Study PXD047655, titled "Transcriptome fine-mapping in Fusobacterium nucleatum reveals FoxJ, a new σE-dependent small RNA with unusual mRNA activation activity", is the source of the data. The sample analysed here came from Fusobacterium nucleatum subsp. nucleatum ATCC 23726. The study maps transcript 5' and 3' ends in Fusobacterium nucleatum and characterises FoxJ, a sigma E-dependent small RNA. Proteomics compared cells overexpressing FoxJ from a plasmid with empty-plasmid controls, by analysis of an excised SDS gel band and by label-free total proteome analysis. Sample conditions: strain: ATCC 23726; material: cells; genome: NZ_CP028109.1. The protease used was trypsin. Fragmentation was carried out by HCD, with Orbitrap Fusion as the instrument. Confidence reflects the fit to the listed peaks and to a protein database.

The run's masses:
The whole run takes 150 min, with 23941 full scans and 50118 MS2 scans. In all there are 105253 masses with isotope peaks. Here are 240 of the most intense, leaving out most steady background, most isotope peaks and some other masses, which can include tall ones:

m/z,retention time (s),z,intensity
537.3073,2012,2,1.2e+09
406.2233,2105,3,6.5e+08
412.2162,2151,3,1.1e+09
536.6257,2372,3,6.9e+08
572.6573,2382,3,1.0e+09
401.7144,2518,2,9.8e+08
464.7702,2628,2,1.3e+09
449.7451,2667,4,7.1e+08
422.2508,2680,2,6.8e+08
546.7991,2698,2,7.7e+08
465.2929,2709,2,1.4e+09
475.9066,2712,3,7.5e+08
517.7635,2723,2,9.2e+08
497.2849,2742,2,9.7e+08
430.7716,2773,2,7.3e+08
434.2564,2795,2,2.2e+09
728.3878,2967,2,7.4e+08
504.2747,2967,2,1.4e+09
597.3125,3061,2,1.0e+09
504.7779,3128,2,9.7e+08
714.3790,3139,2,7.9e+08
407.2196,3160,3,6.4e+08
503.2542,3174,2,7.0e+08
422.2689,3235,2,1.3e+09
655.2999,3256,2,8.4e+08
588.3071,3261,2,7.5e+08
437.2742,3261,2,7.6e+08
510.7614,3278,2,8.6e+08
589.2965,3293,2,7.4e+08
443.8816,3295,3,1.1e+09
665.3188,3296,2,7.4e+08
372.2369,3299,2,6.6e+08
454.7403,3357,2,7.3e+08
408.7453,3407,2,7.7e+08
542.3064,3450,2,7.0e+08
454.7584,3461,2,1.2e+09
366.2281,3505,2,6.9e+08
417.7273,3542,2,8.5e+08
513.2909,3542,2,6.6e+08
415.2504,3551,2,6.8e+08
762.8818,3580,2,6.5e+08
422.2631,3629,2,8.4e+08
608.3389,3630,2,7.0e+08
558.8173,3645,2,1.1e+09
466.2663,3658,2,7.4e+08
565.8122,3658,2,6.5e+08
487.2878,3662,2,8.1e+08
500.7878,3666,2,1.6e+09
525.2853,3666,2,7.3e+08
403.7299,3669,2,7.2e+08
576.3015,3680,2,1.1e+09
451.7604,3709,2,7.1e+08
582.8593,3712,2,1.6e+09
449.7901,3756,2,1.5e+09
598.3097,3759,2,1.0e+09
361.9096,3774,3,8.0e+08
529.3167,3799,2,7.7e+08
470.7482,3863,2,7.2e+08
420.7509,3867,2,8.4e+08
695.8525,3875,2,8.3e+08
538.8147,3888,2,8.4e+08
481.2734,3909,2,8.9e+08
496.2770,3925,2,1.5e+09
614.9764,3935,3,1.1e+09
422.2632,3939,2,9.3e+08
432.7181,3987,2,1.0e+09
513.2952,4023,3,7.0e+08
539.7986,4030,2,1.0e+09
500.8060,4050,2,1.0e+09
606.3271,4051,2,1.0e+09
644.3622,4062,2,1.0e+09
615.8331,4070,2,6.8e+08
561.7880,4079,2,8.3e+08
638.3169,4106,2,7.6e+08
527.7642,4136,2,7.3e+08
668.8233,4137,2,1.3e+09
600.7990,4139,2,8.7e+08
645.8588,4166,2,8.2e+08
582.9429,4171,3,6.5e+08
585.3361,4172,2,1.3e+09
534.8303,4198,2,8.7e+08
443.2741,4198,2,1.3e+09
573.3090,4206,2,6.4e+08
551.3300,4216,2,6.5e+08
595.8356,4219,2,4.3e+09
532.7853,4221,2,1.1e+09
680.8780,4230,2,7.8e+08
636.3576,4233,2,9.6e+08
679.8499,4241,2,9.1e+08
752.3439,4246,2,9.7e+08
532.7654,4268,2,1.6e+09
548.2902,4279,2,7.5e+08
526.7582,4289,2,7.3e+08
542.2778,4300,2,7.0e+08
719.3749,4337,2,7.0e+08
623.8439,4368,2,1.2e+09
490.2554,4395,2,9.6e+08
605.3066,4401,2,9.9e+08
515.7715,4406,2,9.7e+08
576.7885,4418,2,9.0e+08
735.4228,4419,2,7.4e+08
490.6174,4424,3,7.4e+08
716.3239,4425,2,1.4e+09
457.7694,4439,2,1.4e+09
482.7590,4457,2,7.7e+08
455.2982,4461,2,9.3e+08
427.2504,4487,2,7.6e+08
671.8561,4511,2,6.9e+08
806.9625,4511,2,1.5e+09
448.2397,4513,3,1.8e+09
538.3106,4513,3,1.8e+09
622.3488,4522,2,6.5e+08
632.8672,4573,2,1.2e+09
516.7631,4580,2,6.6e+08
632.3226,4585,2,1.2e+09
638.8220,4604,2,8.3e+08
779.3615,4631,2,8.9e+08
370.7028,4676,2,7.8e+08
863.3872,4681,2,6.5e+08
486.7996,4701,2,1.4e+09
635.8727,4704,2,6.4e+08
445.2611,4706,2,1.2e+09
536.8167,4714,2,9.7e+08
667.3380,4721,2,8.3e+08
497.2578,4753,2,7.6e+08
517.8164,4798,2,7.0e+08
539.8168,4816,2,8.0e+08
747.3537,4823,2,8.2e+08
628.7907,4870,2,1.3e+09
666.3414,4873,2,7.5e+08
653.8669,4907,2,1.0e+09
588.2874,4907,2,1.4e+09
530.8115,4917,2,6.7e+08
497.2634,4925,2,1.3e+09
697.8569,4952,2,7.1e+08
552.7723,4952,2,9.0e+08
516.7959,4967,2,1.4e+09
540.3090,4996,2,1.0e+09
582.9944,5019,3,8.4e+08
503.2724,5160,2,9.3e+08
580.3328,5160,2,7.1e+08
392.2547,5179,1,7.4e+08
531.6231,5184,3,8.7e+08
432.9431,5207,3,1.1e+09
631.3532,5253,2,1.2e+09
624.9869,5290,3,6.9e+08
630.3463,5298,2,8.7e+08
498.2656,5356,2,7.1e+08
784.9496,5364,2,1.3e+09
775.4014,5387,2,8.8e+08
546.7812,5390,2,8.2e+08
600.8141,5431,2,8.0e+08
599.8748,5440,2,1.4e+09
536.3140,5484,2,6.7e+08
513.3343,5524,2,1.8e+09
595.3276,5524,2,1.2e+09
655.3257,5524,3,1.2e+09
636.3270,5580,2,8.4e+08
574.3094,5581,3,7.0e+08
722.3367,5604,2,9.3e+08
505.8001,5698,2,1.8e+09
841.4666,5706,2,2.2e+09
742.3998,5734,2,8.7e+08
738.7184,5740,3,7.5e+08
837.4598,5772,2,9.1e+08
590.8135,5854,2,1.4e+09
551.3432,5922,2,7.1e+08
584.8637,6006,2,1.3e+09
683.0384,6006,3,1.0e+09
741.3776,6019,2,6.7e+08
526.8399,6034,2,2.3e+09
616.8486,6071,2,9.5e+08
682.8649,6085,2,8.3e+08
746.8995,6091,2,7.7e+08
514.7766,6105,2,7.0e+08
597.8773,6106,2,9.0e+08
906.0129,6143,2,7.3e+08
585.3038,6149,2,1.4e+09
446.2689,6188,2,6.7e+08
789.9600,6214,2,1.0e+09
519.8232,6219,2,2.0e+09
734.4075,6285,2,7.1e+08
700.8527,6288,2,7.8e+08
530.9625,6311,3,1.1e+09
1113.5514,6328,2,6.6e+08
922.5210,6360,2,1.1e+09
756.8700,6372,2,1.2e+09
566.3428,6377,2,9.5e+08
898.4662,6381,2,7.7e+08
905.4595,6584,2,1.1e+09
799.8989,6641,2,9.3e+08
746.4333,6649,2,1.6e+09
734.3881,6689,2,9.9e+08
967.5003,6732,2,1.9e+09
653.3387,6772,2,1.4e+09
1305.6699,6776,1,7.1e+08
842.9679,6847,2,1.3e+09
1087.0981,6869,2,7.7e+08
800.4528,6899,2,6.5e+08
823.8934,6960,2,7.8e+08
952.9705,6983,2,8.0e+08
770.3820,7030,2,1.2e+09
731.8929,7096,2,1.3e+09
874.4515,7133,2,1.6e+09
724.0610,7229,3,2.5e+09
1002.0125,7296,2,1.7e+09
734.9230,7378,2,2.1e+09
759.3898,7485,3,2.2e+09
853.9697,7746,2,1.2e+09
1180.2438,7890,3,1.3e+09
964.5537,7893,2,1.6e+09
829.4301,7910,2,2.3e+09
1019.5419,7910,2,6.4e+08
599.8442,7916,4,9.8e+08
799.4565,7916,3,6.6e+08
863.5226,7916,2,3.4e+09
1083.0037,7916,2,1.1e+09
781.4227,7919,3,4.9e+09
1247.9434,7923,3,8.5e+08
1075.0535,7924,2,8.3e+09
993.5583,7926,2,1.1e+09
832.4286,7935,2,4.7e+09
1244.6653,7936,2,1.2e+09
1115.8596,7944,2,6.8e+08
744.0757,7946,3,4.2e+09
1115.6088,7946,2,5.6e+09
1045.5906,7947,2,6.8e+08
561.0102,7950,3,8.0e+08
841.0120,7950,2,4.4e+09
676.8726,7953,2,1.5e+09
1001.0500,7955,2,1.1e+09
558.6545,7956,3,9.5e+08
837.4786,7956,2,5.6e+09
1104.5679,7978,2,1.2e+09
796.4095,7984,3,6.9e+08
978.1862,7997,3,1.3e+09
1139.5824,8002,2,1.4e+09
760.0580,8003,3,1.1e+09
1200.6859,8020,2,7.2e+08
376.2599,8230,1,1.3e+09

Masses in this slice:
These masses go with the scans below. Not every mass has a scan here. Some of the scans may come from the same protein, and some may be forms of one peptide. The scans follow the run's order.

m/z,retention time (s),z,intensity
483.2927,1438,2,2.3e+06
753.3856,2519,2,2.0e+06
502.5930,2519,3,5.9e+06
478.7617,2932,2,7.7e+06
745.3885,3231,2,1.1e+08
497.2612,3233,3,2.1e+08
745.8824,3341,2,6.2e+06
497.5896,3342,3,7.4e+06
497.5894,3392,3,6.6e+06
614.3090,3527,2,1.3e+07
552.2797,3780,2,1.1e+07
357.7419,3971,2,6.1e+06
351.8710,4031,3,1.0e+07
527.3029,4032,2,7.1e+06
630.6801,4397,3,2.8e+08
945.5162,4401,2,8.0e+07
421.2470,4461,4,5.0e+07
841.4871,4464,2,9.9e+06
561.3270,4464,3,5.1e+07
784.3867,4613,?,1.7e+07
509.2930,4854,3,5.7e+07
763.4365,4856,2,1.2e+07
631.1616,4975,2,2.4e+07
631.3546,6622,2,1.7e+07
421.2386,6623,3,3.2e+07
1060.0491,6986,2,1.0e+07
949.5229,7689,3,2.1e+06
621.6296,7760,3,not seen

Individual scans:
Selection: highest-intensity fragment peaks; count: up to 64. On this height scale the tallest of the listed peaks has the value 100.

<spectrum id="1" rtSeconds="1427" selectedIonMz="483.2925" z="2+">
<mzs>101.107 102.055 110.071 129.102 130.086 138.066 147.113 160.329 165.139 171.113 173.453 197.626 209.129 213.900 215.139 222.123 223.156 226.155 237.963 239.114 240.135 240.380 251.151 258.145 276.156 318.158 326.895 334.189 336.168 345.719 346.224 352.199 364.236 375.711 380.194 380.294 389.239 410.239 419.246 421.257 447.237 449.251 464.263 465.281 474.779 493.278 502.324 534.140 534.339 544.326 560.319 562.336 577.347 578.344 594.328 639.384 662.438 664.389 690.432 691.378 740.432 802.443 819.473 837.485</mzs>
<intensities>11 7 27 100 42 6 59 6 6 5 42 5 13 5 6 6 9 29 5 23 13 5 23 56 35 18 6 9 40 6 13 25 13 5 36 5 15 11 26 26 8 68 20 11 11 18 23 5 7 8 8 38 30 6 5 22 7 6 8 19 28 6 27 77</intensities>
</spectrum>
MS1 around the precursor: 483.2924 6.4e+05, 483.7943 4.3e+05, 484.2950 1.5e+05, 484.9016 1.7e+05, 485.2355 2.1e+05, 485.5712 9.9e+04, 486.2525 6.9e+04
Labelled peaks: a1 101.107; imm(E) 102.055; imm(H) 110.071; y1-H2O 129.102; y1-NH3 130.086; y1 147.113; b2-NH3 209.129; internal HL-CO 223.156; b2 226.155; internal TH 239.114; internal HL 251.151; y2-H2O 258.145; y2 276.156; internal PTH-H2O 318.158; internal THL-H2O 334.189; internal PTH 336.168; b6^2 345.719; internal THL 352.199; internal HLI 364.236; y3 389.239; b7^2 410.239; y7^2 419.246; b4-NH3 447.237; internal PTHL 449.251; b4 464.263; internal THLI 465.281; precursor-NH3^2 474.779; internal HLIE 493.278; y4 502.324; b5-NH3 560.319; internal PTHLI 562.336; b5 577.347; y5 639.384; a6 662.438; b6 690.432; internal PTHLIE 691.378; y6 740.432; b7-NH3 802.443; b7 819.473; y7 837.485
Candidate: KPTHLIEK
How sure: near certain

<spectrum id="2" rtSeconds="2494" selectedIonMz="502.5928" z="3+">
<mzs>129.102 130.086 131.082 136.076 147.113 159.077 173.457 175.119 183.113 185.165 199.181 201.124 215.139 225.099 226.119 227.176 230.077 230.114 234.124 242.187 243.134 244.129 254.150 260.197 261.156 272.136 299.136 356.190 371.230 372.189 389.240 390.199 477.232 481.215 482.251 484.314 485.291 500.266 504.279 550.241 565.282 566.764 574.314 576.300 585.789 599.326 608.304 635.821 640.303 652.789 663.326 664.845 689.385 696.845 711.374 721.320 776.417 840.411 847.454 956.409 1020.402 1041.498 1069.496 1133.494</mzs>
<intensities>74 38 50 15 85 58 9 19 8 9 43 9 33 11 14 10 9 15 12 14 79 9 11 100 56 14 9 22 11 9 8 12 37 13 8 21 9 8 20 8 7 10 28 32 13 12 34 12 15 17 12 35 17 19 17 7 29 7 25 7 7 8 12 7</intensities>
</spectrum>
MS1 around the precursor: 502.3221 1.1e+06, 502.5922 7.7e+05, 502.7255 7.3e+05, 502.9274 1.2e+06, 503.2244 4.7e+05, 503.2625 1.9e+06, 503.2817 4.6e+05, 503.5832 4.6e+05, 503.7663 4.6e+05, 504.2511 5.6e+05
Labelled peaks: y1-H2O 129.102; y1-NH3 130.086; y1 147.113; a2 199.181; b2 227.176; y2-H2O 242.187; y2 260.197; y10-CH4SO^2 608.304; y10^2 640.303; y11-CH4SO^2 664.845; y11^2 696.845
Candidate: ILEM[Oxidation]DRENQTIK
How sure: very likely

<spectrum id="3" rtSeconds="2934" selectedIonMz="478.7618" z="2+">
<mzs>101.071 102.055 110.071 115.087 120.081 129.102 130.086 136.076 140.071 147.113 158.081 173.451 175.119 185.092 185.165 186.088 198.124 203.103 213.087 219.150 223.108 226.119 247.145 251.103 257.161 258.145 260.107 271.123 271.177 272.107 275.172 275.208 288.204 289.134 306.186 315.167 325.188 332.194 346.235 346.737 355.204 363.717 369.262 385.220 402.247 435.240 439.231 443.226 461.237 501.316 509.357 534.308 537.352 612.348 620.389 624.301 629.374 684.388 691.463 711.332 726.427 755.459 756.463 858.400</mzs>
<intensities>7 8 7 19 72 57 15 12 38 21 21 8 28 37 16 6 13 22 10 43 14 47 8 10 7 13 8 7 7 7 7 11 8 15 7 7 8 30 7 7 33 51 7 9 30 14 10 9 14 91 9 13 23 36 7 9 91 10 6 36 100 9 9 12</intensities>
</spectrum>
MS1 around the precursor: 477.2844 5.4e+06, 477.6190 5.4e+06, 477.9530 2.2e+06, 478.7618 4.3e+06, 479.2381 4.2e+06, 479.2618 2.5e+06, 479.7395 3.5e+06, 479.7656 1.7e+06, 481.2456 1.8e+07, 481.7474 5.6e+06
Labelled peaks: imm(Q) 101.071; a1 102.055; y1 175.119; a2 203.103; b2-H2O 213.087; y2-NH3 271.177; y2 288.204; internal PQV 325.188; y6-NH3^2 355.204; y6^2 363.717; y3-NH3 385.220; y3 402.247; internal PQVN 439.231; y4 501.316; y5-NH3 612.348; y5 629.374; y6 726.427
Candidate: ETPQVNIR
How sure: near certain
Further peaks fit a co-eluting peptide: VIRPAM[Oxidation]VIVC[Carbamidomethyl]KK, charge 3, m/z 477.28; its peaks: y1 147.113; y2 275.208; b3 369.262; y3 435.240; y4 534.308; b5 537.352; b6 684.388

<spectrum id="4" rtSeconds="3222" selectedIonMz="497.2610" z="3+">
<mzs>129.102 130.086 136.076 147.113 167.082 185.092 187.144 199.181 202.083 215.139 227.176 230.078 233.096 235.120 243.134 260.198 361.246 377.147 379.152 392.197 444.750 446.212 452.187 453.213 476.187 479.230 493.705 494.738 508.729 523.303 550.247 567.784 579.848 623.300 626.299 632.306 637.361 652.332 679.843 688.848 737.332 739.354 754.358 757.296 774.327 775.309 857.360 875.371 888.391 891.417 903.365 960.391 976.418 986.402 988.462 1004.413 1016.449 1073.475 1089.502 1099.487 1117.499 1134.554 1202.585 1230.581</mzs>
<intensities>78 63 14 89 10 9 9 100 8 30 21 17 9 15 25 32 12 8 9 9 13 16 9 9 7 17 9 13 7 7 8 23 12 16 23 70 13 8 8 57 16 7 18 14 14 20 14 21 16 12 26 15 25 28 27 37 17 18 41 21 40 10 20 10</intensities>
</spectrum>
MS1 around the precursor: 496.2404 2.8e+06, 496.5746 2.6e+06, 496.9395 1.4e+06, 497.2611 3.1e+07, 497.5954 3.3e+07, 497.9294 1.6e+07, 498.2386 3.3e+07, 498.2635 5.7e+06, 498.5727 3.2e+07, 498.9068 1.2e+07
Compared with scan 2, the neutral mass is about 16.00 Da lighter. Recurring here: scan 2's b2, y1 and y2. Shifted by that mass, divided by the ion's charge: that scan's y10^2 to 632.306, y11^2 to 688.848.
Labelled peaks: y1-H2O 129.102; y1-NH3 130.086; y1 147.113; a2 199.181; b2 227.176; y2 260.198; y3 361.246; y7^2 444.750; y9^2 567.784; y10-H2O^2 623.300; y10^2 632.306; y11-H2O^2 679.843; y11^2 688.848; y9 1134.554; a10 1202.585; b10 1230.581
Candidate: ILEMDRENQTIK
How sure: near certain
Further peaks fit a co-eluting peptide: KNDFPHQFSGGMK, charge 3, m/z 498.24; its peaks: y4 392.197; y5 479.230; y6 626.299; b6 739.354; y7 754.358; y8 891.417

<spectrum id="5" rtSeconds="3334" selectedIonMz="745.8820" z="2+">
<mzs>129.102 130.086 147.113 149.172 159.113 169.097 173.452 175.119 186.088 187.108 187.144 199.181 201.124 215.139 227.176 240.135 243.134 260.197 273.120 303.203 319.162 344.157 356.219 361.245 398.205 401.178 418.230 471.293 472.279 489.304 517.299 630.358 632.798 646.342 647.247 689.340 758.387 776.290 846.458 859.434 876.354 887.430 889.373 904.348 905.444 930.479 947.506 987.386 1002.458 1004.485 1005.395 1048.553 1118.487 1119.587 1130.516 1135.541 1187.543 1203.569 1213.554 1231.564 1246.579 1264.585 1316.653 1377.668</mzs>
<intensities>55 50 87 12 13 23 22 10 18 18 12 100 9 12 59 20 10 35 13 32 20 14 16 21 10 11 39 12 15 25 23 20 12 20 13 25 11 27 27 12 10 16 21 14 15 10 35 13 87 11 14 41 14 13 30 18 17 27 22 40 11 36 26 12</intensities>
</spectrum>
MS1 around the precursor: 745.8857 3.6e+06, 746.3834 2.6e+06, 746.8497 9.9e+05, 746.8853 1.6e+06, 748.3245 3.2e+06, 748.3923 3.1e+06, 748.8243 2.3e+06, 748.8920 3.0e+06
Compared with scan 4, this peptide measures about 0.99 Da heavier. The peaks in common include scan 4's b2, y1, y2 and y3. Moved by the same mass, divided by the ion's charge: scan 4's b10 to 1231.564, y9 to 1135.541, y10^2 to 632.798, y11^2 to 689.340.
Labelled peaks: y1-H2O 129.102; y1-NH3 130.086; y1 147.113; internal TI-CO 187.144; a2 199.181; internal TI 215.139; b2 227.176; internal LE 243.134; y2 260.197; b3 356.219; y3 361.245; internal DRE 401.178; y4-H2O 471.293; y4-NH3 472.279; y4 489.304; y10^2 632.798; y11^2 689.340; b6 758.387; a7 859.434; b7 887.430; b8 1002.458; b9 1130.516; y9 1135.541; a10 1203.569; b10-H2O 1213.554; b10 1231.564; y10-H2O 1246.579; y10 1264.585; y11 1377.668
Candidate: ILEMDREN[Deamidated]QTIK
How sure: near certain

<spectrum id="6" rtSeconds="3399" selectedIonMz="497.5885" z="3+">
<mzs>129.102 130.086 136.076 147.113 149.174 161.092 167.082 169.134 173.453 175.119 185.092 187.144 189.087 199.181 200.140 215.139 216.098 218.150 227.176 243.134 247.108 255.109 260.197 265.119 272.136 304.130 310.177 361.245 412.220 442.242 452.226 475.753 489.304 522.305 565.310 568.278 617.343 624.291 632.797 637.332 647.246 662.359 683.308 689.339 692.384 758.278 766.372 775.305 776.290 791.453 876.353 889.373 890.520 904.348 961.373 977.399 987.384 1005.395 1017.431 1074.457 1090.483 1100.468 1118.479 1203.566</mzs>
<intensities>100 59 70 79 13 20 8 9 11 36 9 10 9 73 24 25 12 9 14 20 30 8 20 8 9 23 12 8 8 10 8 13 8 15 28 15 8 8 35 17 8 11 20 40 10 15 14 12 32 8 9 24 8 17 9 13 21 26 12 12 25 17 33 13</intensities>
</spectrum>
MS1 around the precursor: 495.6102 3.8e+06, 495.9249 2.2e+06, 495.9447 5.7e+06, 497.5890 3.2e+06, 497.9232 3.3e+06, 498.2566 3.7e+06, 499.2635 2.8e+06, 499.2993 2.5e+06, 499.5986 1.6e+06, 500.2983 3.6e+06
Same neutral mass as scan 5, at another charge. Recurring here: that scan's b2, y1, y2, y3, y4, y10^2 and y11^2.
Labelled peaks: y1-H2O 129.102; y1-NH3 130.086; y1 147.113; a2 199.181; b2 227.176; y2 260.197; y3 361.245; y4 489.304; y9^2 568.278; y10^2 632.797; y11^2 689.339
Candidate: ILEMDREN[Deamidated]QTIK
How sure: very likely

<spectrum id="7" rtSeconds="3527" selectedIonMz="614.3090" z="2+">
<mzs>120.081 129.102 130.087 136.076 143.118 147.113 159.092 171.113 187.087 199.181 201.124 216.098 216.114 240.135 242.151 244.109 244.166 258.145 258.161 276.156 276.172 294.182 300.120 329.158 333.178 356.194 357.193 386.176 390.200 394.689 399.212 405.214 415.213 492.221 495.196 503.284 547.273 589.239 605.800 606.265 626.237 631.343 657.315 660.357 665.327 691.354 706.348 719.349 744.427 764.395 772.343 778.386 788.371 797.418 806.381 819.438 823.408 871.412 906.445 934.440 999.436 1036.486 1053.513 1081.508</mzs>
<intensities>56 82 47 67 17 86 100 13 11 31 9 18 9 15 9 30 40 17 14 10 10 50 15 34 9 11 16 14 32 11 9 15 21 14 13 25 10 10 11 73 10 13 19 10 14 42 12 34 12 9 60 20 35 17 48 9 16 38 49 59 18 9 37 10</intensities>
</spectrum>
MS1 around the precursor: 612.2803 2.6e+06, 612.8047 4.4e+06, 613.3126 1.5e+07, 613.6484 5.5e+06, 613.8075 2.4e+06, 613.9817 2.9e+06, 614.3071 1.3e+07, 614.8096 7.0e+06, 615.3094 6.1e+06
Labelled peaks: imm(F) 120.081; y1-H2O 129.102; y1-NH3 130.087; imm(Y) 136.076; y1 147.113; internal LS 201.124; internal SQ 216.098; y2-H2O 276.172; y2 294.182; b3 329.158; b7-H2O^2 394.689; y3-NH3 405.214; b4 492.221; b5-NH3 589.239; precursor-NH3^2 605.800; b5 606.265; a6 691.354; b6 719.349; a7 778.386; b7-H2O 788.371; b7 806.381; a8 906.445; b8 934.440; a9 1053.513; b9 1081.508
Candidate: RGDYNLSQFK
How sure: near certain

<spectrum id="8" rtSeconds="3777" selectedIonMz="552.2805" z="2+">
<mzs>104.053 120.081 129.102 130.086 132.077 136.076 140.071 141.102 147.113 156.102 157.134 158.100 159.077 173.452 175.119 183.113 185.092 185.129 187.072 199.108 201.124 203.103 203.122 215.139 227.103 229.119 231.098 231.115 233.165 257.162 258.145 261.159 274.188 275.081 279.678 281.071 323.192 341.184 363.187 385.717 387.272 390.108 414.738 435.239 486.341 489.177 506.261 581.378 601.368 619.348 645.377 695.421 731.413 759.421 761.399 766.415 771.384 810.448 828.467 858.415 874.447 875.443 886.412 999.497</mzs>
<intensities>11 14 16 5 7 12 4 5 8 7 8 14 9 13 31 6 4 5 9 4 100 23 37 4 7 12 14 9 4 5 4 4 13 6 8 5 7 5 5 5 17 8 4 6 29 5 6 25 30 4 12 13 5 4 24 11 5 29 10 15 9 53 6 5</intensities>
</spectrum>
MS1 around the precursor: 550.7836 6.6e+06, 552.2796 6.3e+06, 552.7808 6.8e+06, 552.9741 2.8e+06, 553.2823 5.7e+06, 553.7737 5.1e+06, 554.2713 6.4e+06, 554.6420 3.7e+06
Labelled peaks: y1 175.119; a2 201.124; b2 229.119; y2-NH3 257.162; y2 274.188; internal NC[Carbamidomethyl] 275.081; y3 387.272; internal NC[Carbamidomethyl]D 390.108; y4 486.341; internal NC[Carbamidomethyl]DV 489.177; y5 601.368; y6 761.399; y7-NH3 858.415; y7 875.443
Candidate: DINC[Carbamidomethyl]DVIVR
How sure: near certain

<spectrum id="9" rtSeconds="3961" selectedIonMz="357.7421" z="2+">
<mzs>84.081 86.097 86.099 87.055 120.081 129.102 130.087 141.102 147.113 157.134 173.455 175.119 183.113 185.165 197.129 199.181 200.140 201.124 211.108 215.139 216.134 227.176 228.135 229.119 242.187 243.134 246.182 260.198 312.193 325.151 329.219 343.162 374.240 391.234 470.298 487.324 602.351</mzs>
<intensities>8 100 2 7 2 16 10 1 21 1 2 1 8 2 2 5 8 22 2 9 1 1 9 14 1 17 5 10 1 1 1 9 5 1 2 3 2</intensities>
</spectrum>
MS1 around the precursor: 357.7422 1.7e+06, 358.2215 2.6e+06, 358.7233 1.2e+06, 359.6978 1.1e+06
Labelled peaks: none made
Candidate: no reliable match

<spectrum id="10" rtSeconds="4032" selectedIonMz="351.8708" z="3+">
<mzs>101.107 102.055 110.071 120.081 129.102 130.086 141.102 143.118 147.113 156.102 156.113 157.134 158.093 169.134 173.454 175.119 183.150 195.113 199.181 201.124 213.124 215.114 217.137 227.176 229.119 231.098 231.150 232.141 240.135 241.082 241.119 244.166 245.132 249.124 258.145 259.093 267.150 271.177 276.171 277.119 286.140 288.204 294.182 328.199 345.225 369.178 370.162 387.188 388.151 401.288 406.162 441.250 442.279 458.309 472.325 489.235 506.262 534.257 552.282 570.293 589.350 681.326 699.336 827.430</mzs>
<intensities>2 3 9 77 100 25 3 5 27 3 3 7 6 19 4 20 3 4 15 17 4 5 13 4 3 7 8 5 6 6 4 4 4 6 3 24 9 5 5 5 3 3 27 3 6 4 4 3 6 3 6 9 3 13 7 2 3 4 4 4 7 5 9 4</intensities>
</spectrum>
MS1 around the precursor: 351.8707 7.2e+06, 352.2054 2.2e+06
Labelled peaks: imm(K) 101.107; imm(E) 102.055; imm(F) 120.081; y1-H2O 129.102; y1-NH3 130.086; y1 147.113; b3-H2O^2 169.134; a2 199.181; b2 227.176; y2-H2O 276.171; y2 294.182; internal KEE-H2O 369.178; internal KEE 387.188; internal EEF-H2O 388.151; internal EEF 406.162; y3 441.250; internal KEEF 534.257; y4-H2O 552.282; y4 570.293; y5-H2O 681.326; y5 699.336; y6 827.430
Candidate: LIKEEFFK
How sure: near certain

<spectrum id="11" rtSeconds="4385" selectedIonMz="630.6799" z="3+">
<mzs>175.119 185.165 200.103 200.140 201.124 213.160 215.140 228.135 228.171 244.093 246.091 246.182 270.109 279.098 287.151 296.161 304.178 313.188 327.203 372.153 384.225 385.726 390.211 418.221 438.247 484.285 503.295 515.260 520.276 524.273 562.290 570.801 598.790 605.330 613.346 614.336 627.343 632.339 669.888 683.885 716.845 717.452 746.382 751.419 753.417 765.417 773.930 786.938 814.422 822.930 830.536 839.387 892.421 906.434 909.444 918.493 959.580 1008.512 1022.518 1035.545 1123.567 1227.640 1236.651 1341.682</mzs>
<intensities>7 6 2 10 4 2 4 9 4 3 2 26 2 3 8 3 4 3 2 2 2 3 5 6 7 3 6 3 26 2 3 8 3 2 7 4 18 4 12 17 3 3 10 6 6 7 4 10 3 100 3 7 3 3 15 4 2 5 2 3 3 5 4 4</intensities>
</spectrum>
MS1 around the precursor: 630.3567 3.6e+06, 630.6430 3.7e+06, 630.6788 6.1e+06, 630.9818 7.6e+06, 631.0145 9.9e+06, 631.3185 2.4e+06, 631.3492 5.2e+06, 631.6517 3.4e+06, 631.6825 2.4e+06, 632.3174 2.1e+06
Labelled peaks: internal TL 215.140; y2-H2O 228.171; y2 246.182; internal PGD 270.109; internal YD 279.098; b2-NH3 287.151; b2 304.178; b6^2 385.726; b3 418.221; b9^2 520.276; y4 524.273; b10-NH3^2 562.290; b10^2 570.801; b11^2 627.343; b12^2 683.885; b6-NH3 753.417; b13^2 765.417; b14-NH3^2 814.422; b14^2 822.930; b9-NH3 1022.518; b10-NH3 1123.567; b11-NH3 1236.651
Candidate: FRNPVRPGDTLIYDVK
How sure: near certain

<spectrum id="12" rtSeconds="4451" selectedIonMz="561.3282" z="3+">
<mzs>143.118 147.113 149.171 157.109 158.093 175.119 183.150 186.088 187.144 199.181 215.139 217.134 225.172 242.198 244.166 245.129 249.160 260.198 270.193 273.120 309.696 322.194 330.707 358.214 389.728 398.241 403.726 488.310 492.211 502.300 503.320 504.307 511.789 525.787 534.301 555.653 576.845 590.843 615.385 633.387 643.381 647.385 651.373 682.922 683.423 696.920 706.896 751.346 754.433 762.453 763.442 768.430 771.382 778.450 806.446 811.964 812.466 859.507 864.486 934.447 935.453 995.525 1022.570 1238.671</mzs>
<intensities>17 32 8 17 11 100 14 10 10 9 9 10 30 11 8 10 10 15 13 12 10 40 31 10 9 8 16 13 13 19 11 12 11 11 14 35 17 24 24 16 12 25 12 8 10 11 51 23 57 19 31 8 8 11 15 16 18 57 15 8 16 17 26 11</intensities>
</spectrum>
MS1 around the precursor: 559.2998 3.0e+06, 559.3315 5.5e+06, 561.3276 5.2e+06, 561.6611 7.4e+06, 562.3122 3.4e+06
Labelled peaks: y1-H2O 157.109; y1-NH3 158.093; y1 175.119; internal PF-CO 217.134; a2 242.198; internal PF 245.129; b2 270.193; y2-NH3 273.120; b5-NH3^2 322.194; b5^2 330.707; internal PFL 358.214; b6-NH3^2 403.726; y4 502.300; b4 504.307; y8^2 511.789; b8-NH3^2 525.787; b8^2 534.301; precursor-NH3^3 555.653; b9^2 590.843; y5 615.385; b5-NH3 643.381; b10^2 647.385; b11^2 696.920; y11^2 706.896; b12^2 754.433; y6 762.453; y12^2 763.442; b6-NH3 806.446; y7 859.507; y8 1022.570
Candidate: RIPHRYPFLLVDR
How sure: near certain

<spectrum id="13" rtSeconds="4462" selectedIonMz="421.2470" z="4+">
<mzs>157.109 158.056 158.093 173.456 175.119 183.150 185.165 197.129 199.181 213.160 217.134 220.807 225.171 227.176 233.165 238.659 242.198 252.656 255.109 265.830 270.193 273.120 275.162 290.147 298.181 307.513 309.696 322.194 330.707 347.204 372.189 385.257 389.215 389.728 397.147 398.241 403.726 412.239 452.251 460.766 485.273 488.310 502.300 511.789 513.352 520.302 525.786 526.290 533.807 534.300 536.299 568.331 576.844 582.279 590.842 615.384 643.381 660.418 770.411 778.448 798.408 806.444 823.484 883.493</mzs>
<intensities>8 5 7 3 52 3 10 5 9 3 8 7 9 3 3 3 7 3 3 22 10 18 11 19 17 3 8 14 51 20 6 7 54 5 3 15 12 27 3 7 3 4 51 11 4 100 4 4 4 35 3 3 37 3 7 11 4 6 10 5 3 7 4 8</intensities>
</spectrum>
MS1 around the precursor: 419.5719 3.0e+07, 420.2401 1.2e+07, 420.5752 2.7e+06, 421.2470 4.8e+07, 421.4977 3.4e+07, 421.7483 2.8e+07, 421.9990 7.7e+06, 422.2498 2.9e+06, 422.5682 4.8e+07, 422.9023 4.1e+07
Same neutral mass as scan 12, in a different charge state and at about the same time. Shared peaks include that scan's b2, b5^2, b8^2, b9^2, y1, y4, y5 and y8^2.
Labelled peaks: y1-H2O 157.109; y1-NH3 158.093; y1 175.119; internal LV-CO 185.165; internal LL-CO 199.181; internal LV 213.160; b5^3 220.807; internal LL 227.176; a2 242.198; b4^2 252.656; b2 270.193; y2-NH3 273.120; b6^3 275.162; y2 290.147; b7^3 307.513; b5-NH3^2 322.194; b5^2 330.707; y3-NH3 372.189; y3 389.215; b6-NH3^2 403.726; b6^2 412.239; b7-NH3^2 452.251; b7^2 460.766; y4-NH3 485.273; y4 502.300; y8^2 511.789; b8-NH3^2 525.786; b8-NH3^2+i 526.290; b8^2 534.300; b9^2 590.842; y5 615.384; b5-NH3 643.381; internal PHRYPF 798.408; b6-NH3 806.444
Candidate: RIPHRYPFLLVDR
How sure: near certain

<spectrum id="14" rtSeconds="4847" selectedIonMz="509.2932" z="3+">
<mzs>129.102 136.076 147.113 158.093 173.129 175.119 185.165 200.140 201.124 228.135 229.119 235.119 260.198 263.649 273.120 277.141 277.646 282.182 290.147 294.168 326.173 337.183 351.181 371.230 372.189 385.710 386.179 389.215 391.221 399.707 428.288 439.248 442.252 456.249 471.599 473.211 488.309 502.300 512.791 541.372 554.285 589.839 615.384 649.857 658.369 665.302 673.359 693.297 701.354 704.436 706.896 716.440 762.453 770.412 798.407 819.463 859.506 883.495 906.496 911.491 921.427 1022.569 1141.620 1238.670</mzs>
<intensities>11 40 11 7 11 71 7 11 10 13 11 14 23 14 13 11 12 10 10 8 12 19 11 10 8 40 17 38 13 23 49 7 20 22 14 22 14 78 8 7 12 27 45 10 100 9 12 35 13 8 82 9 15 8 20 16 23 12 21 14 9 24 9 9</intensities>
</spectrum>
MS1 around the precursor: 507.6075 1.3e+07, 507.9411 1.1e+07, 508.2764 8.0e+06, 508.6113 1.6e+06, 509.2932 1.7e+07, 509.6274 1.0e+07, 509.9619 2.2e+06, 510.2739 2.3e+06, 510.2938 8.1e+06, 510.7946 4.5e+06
Relative to scan 13, the neutral mass is about 156.10 Da lighter. Recurring here: that scan's y1, y2, y3, y4 and y5. Shifted by that mass, divided by the ion's charge: scan 13's b8^2 to 456.249 (b7^2 here), b9^2 to 512.791 (b8^2 here).
Labelled peaks: imm(Y) 136.076; y1-NH3 158.093; y1 175.119; internal PH 235.119; y2-NH3 273.120; y2 290.147; internal HR 294.168; y3-NH3 372.189; y3 389.215; internal PHR 391.221; y10^3 439.248; b7^2 456.249; y11^3 471.599; y4 502.300; b8^2 512.791; internal PHRY 554.285; y9^2 589.839; y5 615.384; y10-NH3^2 649.857; y10^2 658.369; y11^2 706.896; y6 762.453; internal PHRYPF 798.407; y7 859.506; a7 883.495; b7 911.491; y8 1022.569
Candidate: IPHRYPFLLVDR
How sure: near certain

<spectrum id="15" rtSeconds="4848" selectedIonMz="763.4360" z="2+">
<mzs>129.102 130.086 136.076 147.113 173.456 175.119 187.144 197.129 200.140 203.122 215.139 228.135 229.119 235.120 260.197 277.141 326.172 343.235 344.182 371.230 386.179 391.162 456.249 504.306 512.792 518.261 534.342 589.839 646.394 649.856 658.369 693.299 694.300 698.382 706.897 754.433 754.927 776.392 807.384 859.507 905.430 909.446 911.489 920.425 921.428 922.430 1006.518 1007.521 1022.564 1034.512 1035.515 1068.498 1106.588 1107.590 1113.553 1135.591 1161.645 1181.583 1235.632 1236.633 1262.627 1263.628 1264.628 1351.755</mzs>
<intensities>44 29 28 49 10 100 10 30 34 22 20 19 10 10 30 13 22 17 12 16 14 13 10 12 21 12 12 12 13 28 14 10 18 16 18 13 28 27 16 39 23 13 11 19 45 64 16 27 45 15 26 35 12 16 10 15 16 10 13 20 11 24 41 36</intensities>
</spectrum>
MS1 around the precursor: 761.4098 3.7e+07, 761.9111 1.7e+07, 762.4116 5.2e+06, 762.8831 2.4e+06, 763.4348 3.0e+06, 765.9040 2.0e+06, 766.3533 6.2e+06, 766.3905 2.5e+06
The same neutral mass as scan 14, in a different charge state and at about the same time. Shared peaks include scan 14's b7^2, b8^2, y1, y7, y8, y9^2, y10^2 and y11^2.
Labelled peaks: imm(Y) 136.076; y1 175.119; b7^2 456.249; b4 504.306; b8^2 512.792; y9^2 589.839; y10-NH3^2 649.856; y10^2 658.369; y11-NH3^2 698.382; y11^2 706.897; precursor-H2O^2 754.433; precursor-NH3^2 754.927; y7 859.507; b7 911.489; y8 1022.564; y9-NH3 1161.645; b11 1351.755
Candidate: IPHRYPFLLVDR
How sure: near certain

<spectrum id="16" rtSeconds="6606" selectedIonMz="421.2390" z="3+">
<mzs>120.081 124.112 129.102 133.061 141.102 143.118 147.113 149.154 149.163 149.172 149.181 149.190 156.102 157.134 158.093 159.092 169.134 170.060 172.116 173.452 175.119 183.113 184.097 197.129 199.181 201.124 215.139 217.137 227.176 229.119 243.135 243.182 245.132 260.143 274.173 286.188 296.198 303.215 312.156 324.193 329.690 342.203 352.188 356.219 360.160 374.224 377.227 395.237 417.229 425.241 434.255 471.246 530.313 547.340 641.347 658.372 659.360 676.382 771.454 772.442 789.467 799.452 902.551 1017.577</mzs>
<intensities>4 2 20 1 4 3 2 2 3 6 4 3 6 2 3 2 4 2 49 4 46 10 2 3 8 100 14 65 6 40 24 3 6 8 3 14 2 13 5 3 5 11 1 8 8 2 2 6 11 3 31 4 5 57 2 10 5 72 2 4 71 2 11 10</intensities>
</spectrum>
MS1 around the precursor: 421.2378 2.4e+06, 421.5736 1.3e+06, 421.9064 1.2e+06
Labelled peaks: y1-NH3 158.093; y1 175.119; internal IL-CO 199.181; internal LD-CO 201.124; internal LE-CO 215.139; a2 217.137; internal IL 227.176; internal LD 229.119; internal LE 243.135; b2 245.132; internal MK 260.143; y4^2 274.173; y2-NH3 286.188; y2 303.215; y5-H2O^2 329.690; internal LDI 342.203; internal ILE 356.219; b3 360.160; y6^2 395.237; y3-NH3 417.229; y3 434.255; internal DILE 471.246; y4-NH3 530.313; y4 547.340; y5-H2O 658.372; y5-NH3 659.360; y5 676.382; y6-H2O 771.454; y6-NH3 772.442; y6 789.467; y7 902.551; y8 1017.577
Candidate: MLDILEIMKR
How sure: near certain

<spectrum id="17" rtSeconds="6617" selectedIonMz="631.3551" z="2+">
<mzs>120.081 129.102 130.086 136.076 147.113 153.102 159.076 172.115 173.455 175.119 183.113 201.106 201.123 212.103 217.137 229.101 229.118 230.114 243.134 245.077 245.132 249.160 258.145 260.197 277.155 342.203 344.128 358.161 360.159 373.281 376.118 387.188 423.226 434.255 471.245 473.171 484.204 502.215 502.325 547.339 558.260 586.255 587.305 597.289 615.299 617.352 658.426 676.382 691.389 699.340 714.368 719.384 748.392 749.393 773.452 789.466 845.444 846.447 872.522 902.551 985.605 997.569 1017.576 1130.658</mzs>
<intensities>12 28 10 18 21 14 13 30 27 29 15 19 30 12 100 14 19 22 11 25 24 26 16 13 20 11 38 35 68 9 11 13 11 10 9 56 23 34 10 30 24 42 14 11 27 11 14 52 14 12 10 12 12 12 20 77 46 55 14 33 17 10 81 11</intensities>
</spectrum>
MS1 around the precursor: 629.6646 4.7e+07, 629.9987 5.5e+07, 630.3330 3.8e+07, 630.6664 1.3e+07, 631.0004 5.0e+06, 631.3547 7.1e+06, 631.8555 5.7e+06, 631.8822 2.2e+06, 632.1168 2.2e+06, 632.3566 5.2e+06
The same neutral mass as scan 16, at another charge and at about the same time. Shared peaks include that scan's b3, y1, y3, y4, y5, y6, y7 and y8.
Labelled peaks: y1 175.119; a2 217.137; b2 245.132; internal LDI 342.203; b3 360.159; y3 434.255; internal DILE 471.245; y4 547.339; y5 676.382; y6 789.466; y7 902.551; y8 1017.576; y9 1130.658
Candidate: MLDILEIMKR
How sure: near certain

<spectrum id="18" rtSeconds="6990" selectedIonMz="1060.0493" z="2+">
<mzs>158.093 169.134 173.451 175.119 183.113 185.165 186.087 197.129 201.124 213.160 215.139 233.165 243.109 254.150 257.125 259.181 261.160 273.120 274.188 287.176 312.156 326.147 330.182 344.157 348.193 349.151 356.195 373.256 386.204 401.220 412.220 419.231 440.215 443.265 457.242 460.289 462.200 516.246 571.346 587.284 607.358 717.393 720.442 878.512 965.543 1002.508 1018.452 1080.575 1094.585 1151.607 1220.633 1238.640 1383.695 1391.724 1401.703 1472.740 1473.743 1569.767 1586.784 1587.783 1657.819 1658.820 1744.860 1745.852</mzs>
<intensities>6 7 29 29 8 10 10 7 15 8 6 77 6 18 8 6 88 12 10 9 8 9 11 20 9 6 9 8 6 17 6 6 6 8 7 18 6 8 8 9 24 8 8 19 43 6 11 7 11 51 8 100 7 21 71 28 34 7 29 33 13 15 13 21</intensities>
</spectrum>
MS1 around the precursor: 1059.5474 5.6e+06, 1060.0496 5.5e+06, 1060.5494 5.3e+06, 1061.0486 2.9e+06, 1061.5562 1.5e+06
Labelled peaks: none made
Candidate: no reliable match
Seems to contain ions of: LFISANAYSGESGTIFSVVR, charge 2, m/z 1059.55; its peaks: y1 175.119; b2 261.160; y2 274.188; y3 373.256; y4 460.289; y5 607.358; b7 717.393; y6 720.442; y8 878.512; y9 965.543; y10 1094.585; y11 1151.607; y12 1238.640; y13 1401.703; y14 1472.740; y15 1586.784; y16 1657.819; y17 1744.860

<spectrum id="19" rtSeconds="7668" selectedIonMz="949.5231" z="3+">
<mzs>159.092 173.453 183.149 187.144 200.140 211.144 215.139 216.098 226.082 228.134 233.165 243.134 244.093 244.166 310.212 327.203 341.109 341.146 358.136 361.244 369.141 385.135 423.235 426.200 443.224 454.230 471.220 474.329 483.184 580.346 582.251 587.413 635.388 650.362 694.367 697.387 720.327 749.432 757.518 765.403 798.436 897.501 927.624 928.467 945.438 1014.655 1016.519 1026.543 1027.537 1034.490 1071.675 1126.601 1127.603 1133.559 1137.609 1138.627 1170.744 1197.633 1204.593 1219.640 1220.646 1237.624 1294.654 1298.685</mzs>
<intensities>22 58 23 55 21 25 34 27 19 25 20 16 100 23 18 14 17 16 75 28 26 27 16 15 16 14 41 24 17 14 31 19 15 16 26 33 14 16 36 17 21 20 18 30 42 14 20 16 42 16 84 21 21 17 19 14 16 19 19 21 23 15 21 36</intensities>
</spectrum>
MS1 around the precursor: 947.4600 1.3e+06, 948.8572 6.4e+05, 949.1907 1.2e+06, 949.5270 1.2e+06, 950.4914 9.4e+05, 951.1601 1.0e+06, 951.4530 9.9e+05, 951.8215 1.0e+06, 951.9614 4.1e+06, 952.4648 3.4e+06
Labelled peaks: none made
Candidate: not identified
Seems to contain ions of: NENIVLTAHINPDGDAVGSGLGLLLTLK, charge 3, m/z 948.85; its peaks: b2 244.093; b3 358.136; y3 361.244; b4 471.220; y4 474.329; y5 587.413; y7 757.518; y9 927.624; y10 1014.655; y11 1071.675; y12 1170.744; b11 1219.640

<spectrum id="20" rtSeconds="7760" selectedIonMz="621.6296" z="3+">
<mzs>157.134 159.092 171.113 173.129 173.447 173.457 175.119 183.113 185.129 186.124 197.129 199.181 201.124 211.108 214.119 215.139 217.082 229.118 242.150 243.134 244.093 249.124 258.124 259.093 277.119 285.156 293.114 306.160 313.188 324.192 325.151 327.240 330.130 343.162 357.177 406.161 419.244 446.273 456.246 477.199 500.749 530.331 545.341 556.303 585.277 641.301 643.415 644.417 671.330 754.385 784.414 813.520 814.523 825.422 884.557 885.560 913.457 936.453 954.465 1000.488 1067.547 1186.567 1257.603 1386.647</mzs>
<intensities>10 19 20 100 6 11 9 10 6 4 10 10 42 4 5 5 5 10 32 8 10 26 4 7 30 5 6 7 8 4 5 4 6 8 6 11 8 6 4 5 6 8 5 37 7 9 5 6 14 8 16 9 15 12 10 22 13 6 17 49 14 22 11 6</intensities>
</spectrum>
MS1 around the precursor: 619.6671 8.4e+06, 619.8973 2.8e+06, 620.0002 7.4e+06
Labelled peaks: imm(W) 159.092; a2 173.129; y1 175.119; b2-H2O 183.113; b2 201.124; internal EI-CO 215.139; internal SE 217.082; internal ID 229.118; internal EI 243.134; internal FE-CO 249.124; internal AW 258.124; internal EE 259.093; internal FE 277.119; y2 306.160; internal EEA 330.130; internal FEE 406.161; y3 419.244; internal FEEA 477.199; y8^2 500.749; y4 556.303; y9-NH3^2 585.277; y5 671.330; y6 784.414; y7 913.457; y8 1000.488; y9 1186.567; y10 1257.603; y11 1386.647
Candidate: TVFEEAWSEIDHIMR
How sure: near certain

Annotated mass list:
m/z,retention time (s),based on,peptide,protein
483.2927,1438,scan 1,KPTHLIEK,RelA/SpoT domain protein (D5REG6)
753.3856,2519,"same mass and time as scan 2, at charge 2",ILEM[Oxidation]DRENQTIK,fabZ
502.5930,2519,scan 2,ILEM[Oxidation]DRENQTIK,fabZ
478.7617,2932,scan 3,ETPQVNIR,RelA/SpoT domain protein (D5REG6)
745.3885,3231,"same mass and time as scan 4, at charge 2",ILEMDRENQTIK,fabZ
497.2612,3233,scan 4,ILEMDRENQTIK,fabZ
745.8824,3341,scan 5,ILEMDREN[Deamidated]QTIK,fabZ
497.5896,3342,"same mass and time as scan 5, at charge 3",ILEMDREN[Deamidated]QTIK,fabZ
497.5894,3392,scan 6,ILEMDREN[Deamidated]QTIK,fabZ
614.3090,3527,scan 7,RGDYNLSQFK,RelA/SpoT domain protein (D5REG6)
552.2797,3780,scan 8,DINC[Carbamidomethyl]DVIVR,RelA/SpoT domain protein (D5REG6)
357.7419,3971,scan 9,not assigned,-
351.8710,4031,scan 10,LIKEEFFK,RelA/SpoT domain protein (D5REG6)
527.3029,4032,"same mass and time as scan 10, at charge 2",LIKEEFFK,RelA/SpoT domain protein (D5REG6)
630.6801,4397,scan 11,FRNPVRPGDTLIYDVK,fabZ
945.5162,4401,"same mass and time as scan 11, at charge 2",FRNPVRPGDTLIYDVK,fabZ
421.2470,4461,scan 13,RIPHRYPFLLVDR,fabZ
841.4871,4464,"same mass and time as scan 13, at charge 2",RIPHRYPFLLVDR,fabZ
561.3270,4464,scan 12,RIPHRYPFLLVDR,fabZ
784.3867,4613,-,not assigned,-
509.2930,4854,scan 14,IPHRYPFLLVDR,fabZ
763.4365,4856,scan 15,IPHRYPFLLVDR,fabZ
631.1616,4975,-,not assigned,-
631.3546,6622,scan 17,MLDILEIMKR,fabZ
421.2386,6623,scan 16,MLDILEIMKR,fabZ
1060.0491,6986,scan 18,not assigned,-
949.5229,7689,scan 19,not assigned,-
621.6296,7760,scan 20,TVFEEAWSEIDHIMR,RelA/SpoT domain protein (D5REG6)

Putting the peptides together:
- Scans 1, 3, 7, 8, 10 and 20: 6 peptides of RelA/SpoT domain protein (HMPREF0397_1601, D5REG6). These scans cover residues 4-11, 70-77, 130-147, 152-160 and 189-203 of its 259 residues.
- Scans 2, 4, 5, 6, 11, 12, 13, 14, 15, 16 and 17: 5 peptides of 3-hydroxyacyl-[acyl-carrier-protein] dehydratase FabZ (fabZ, D5RAK3). These scans cover residues 1-34 and 92-107 of its 141 residues.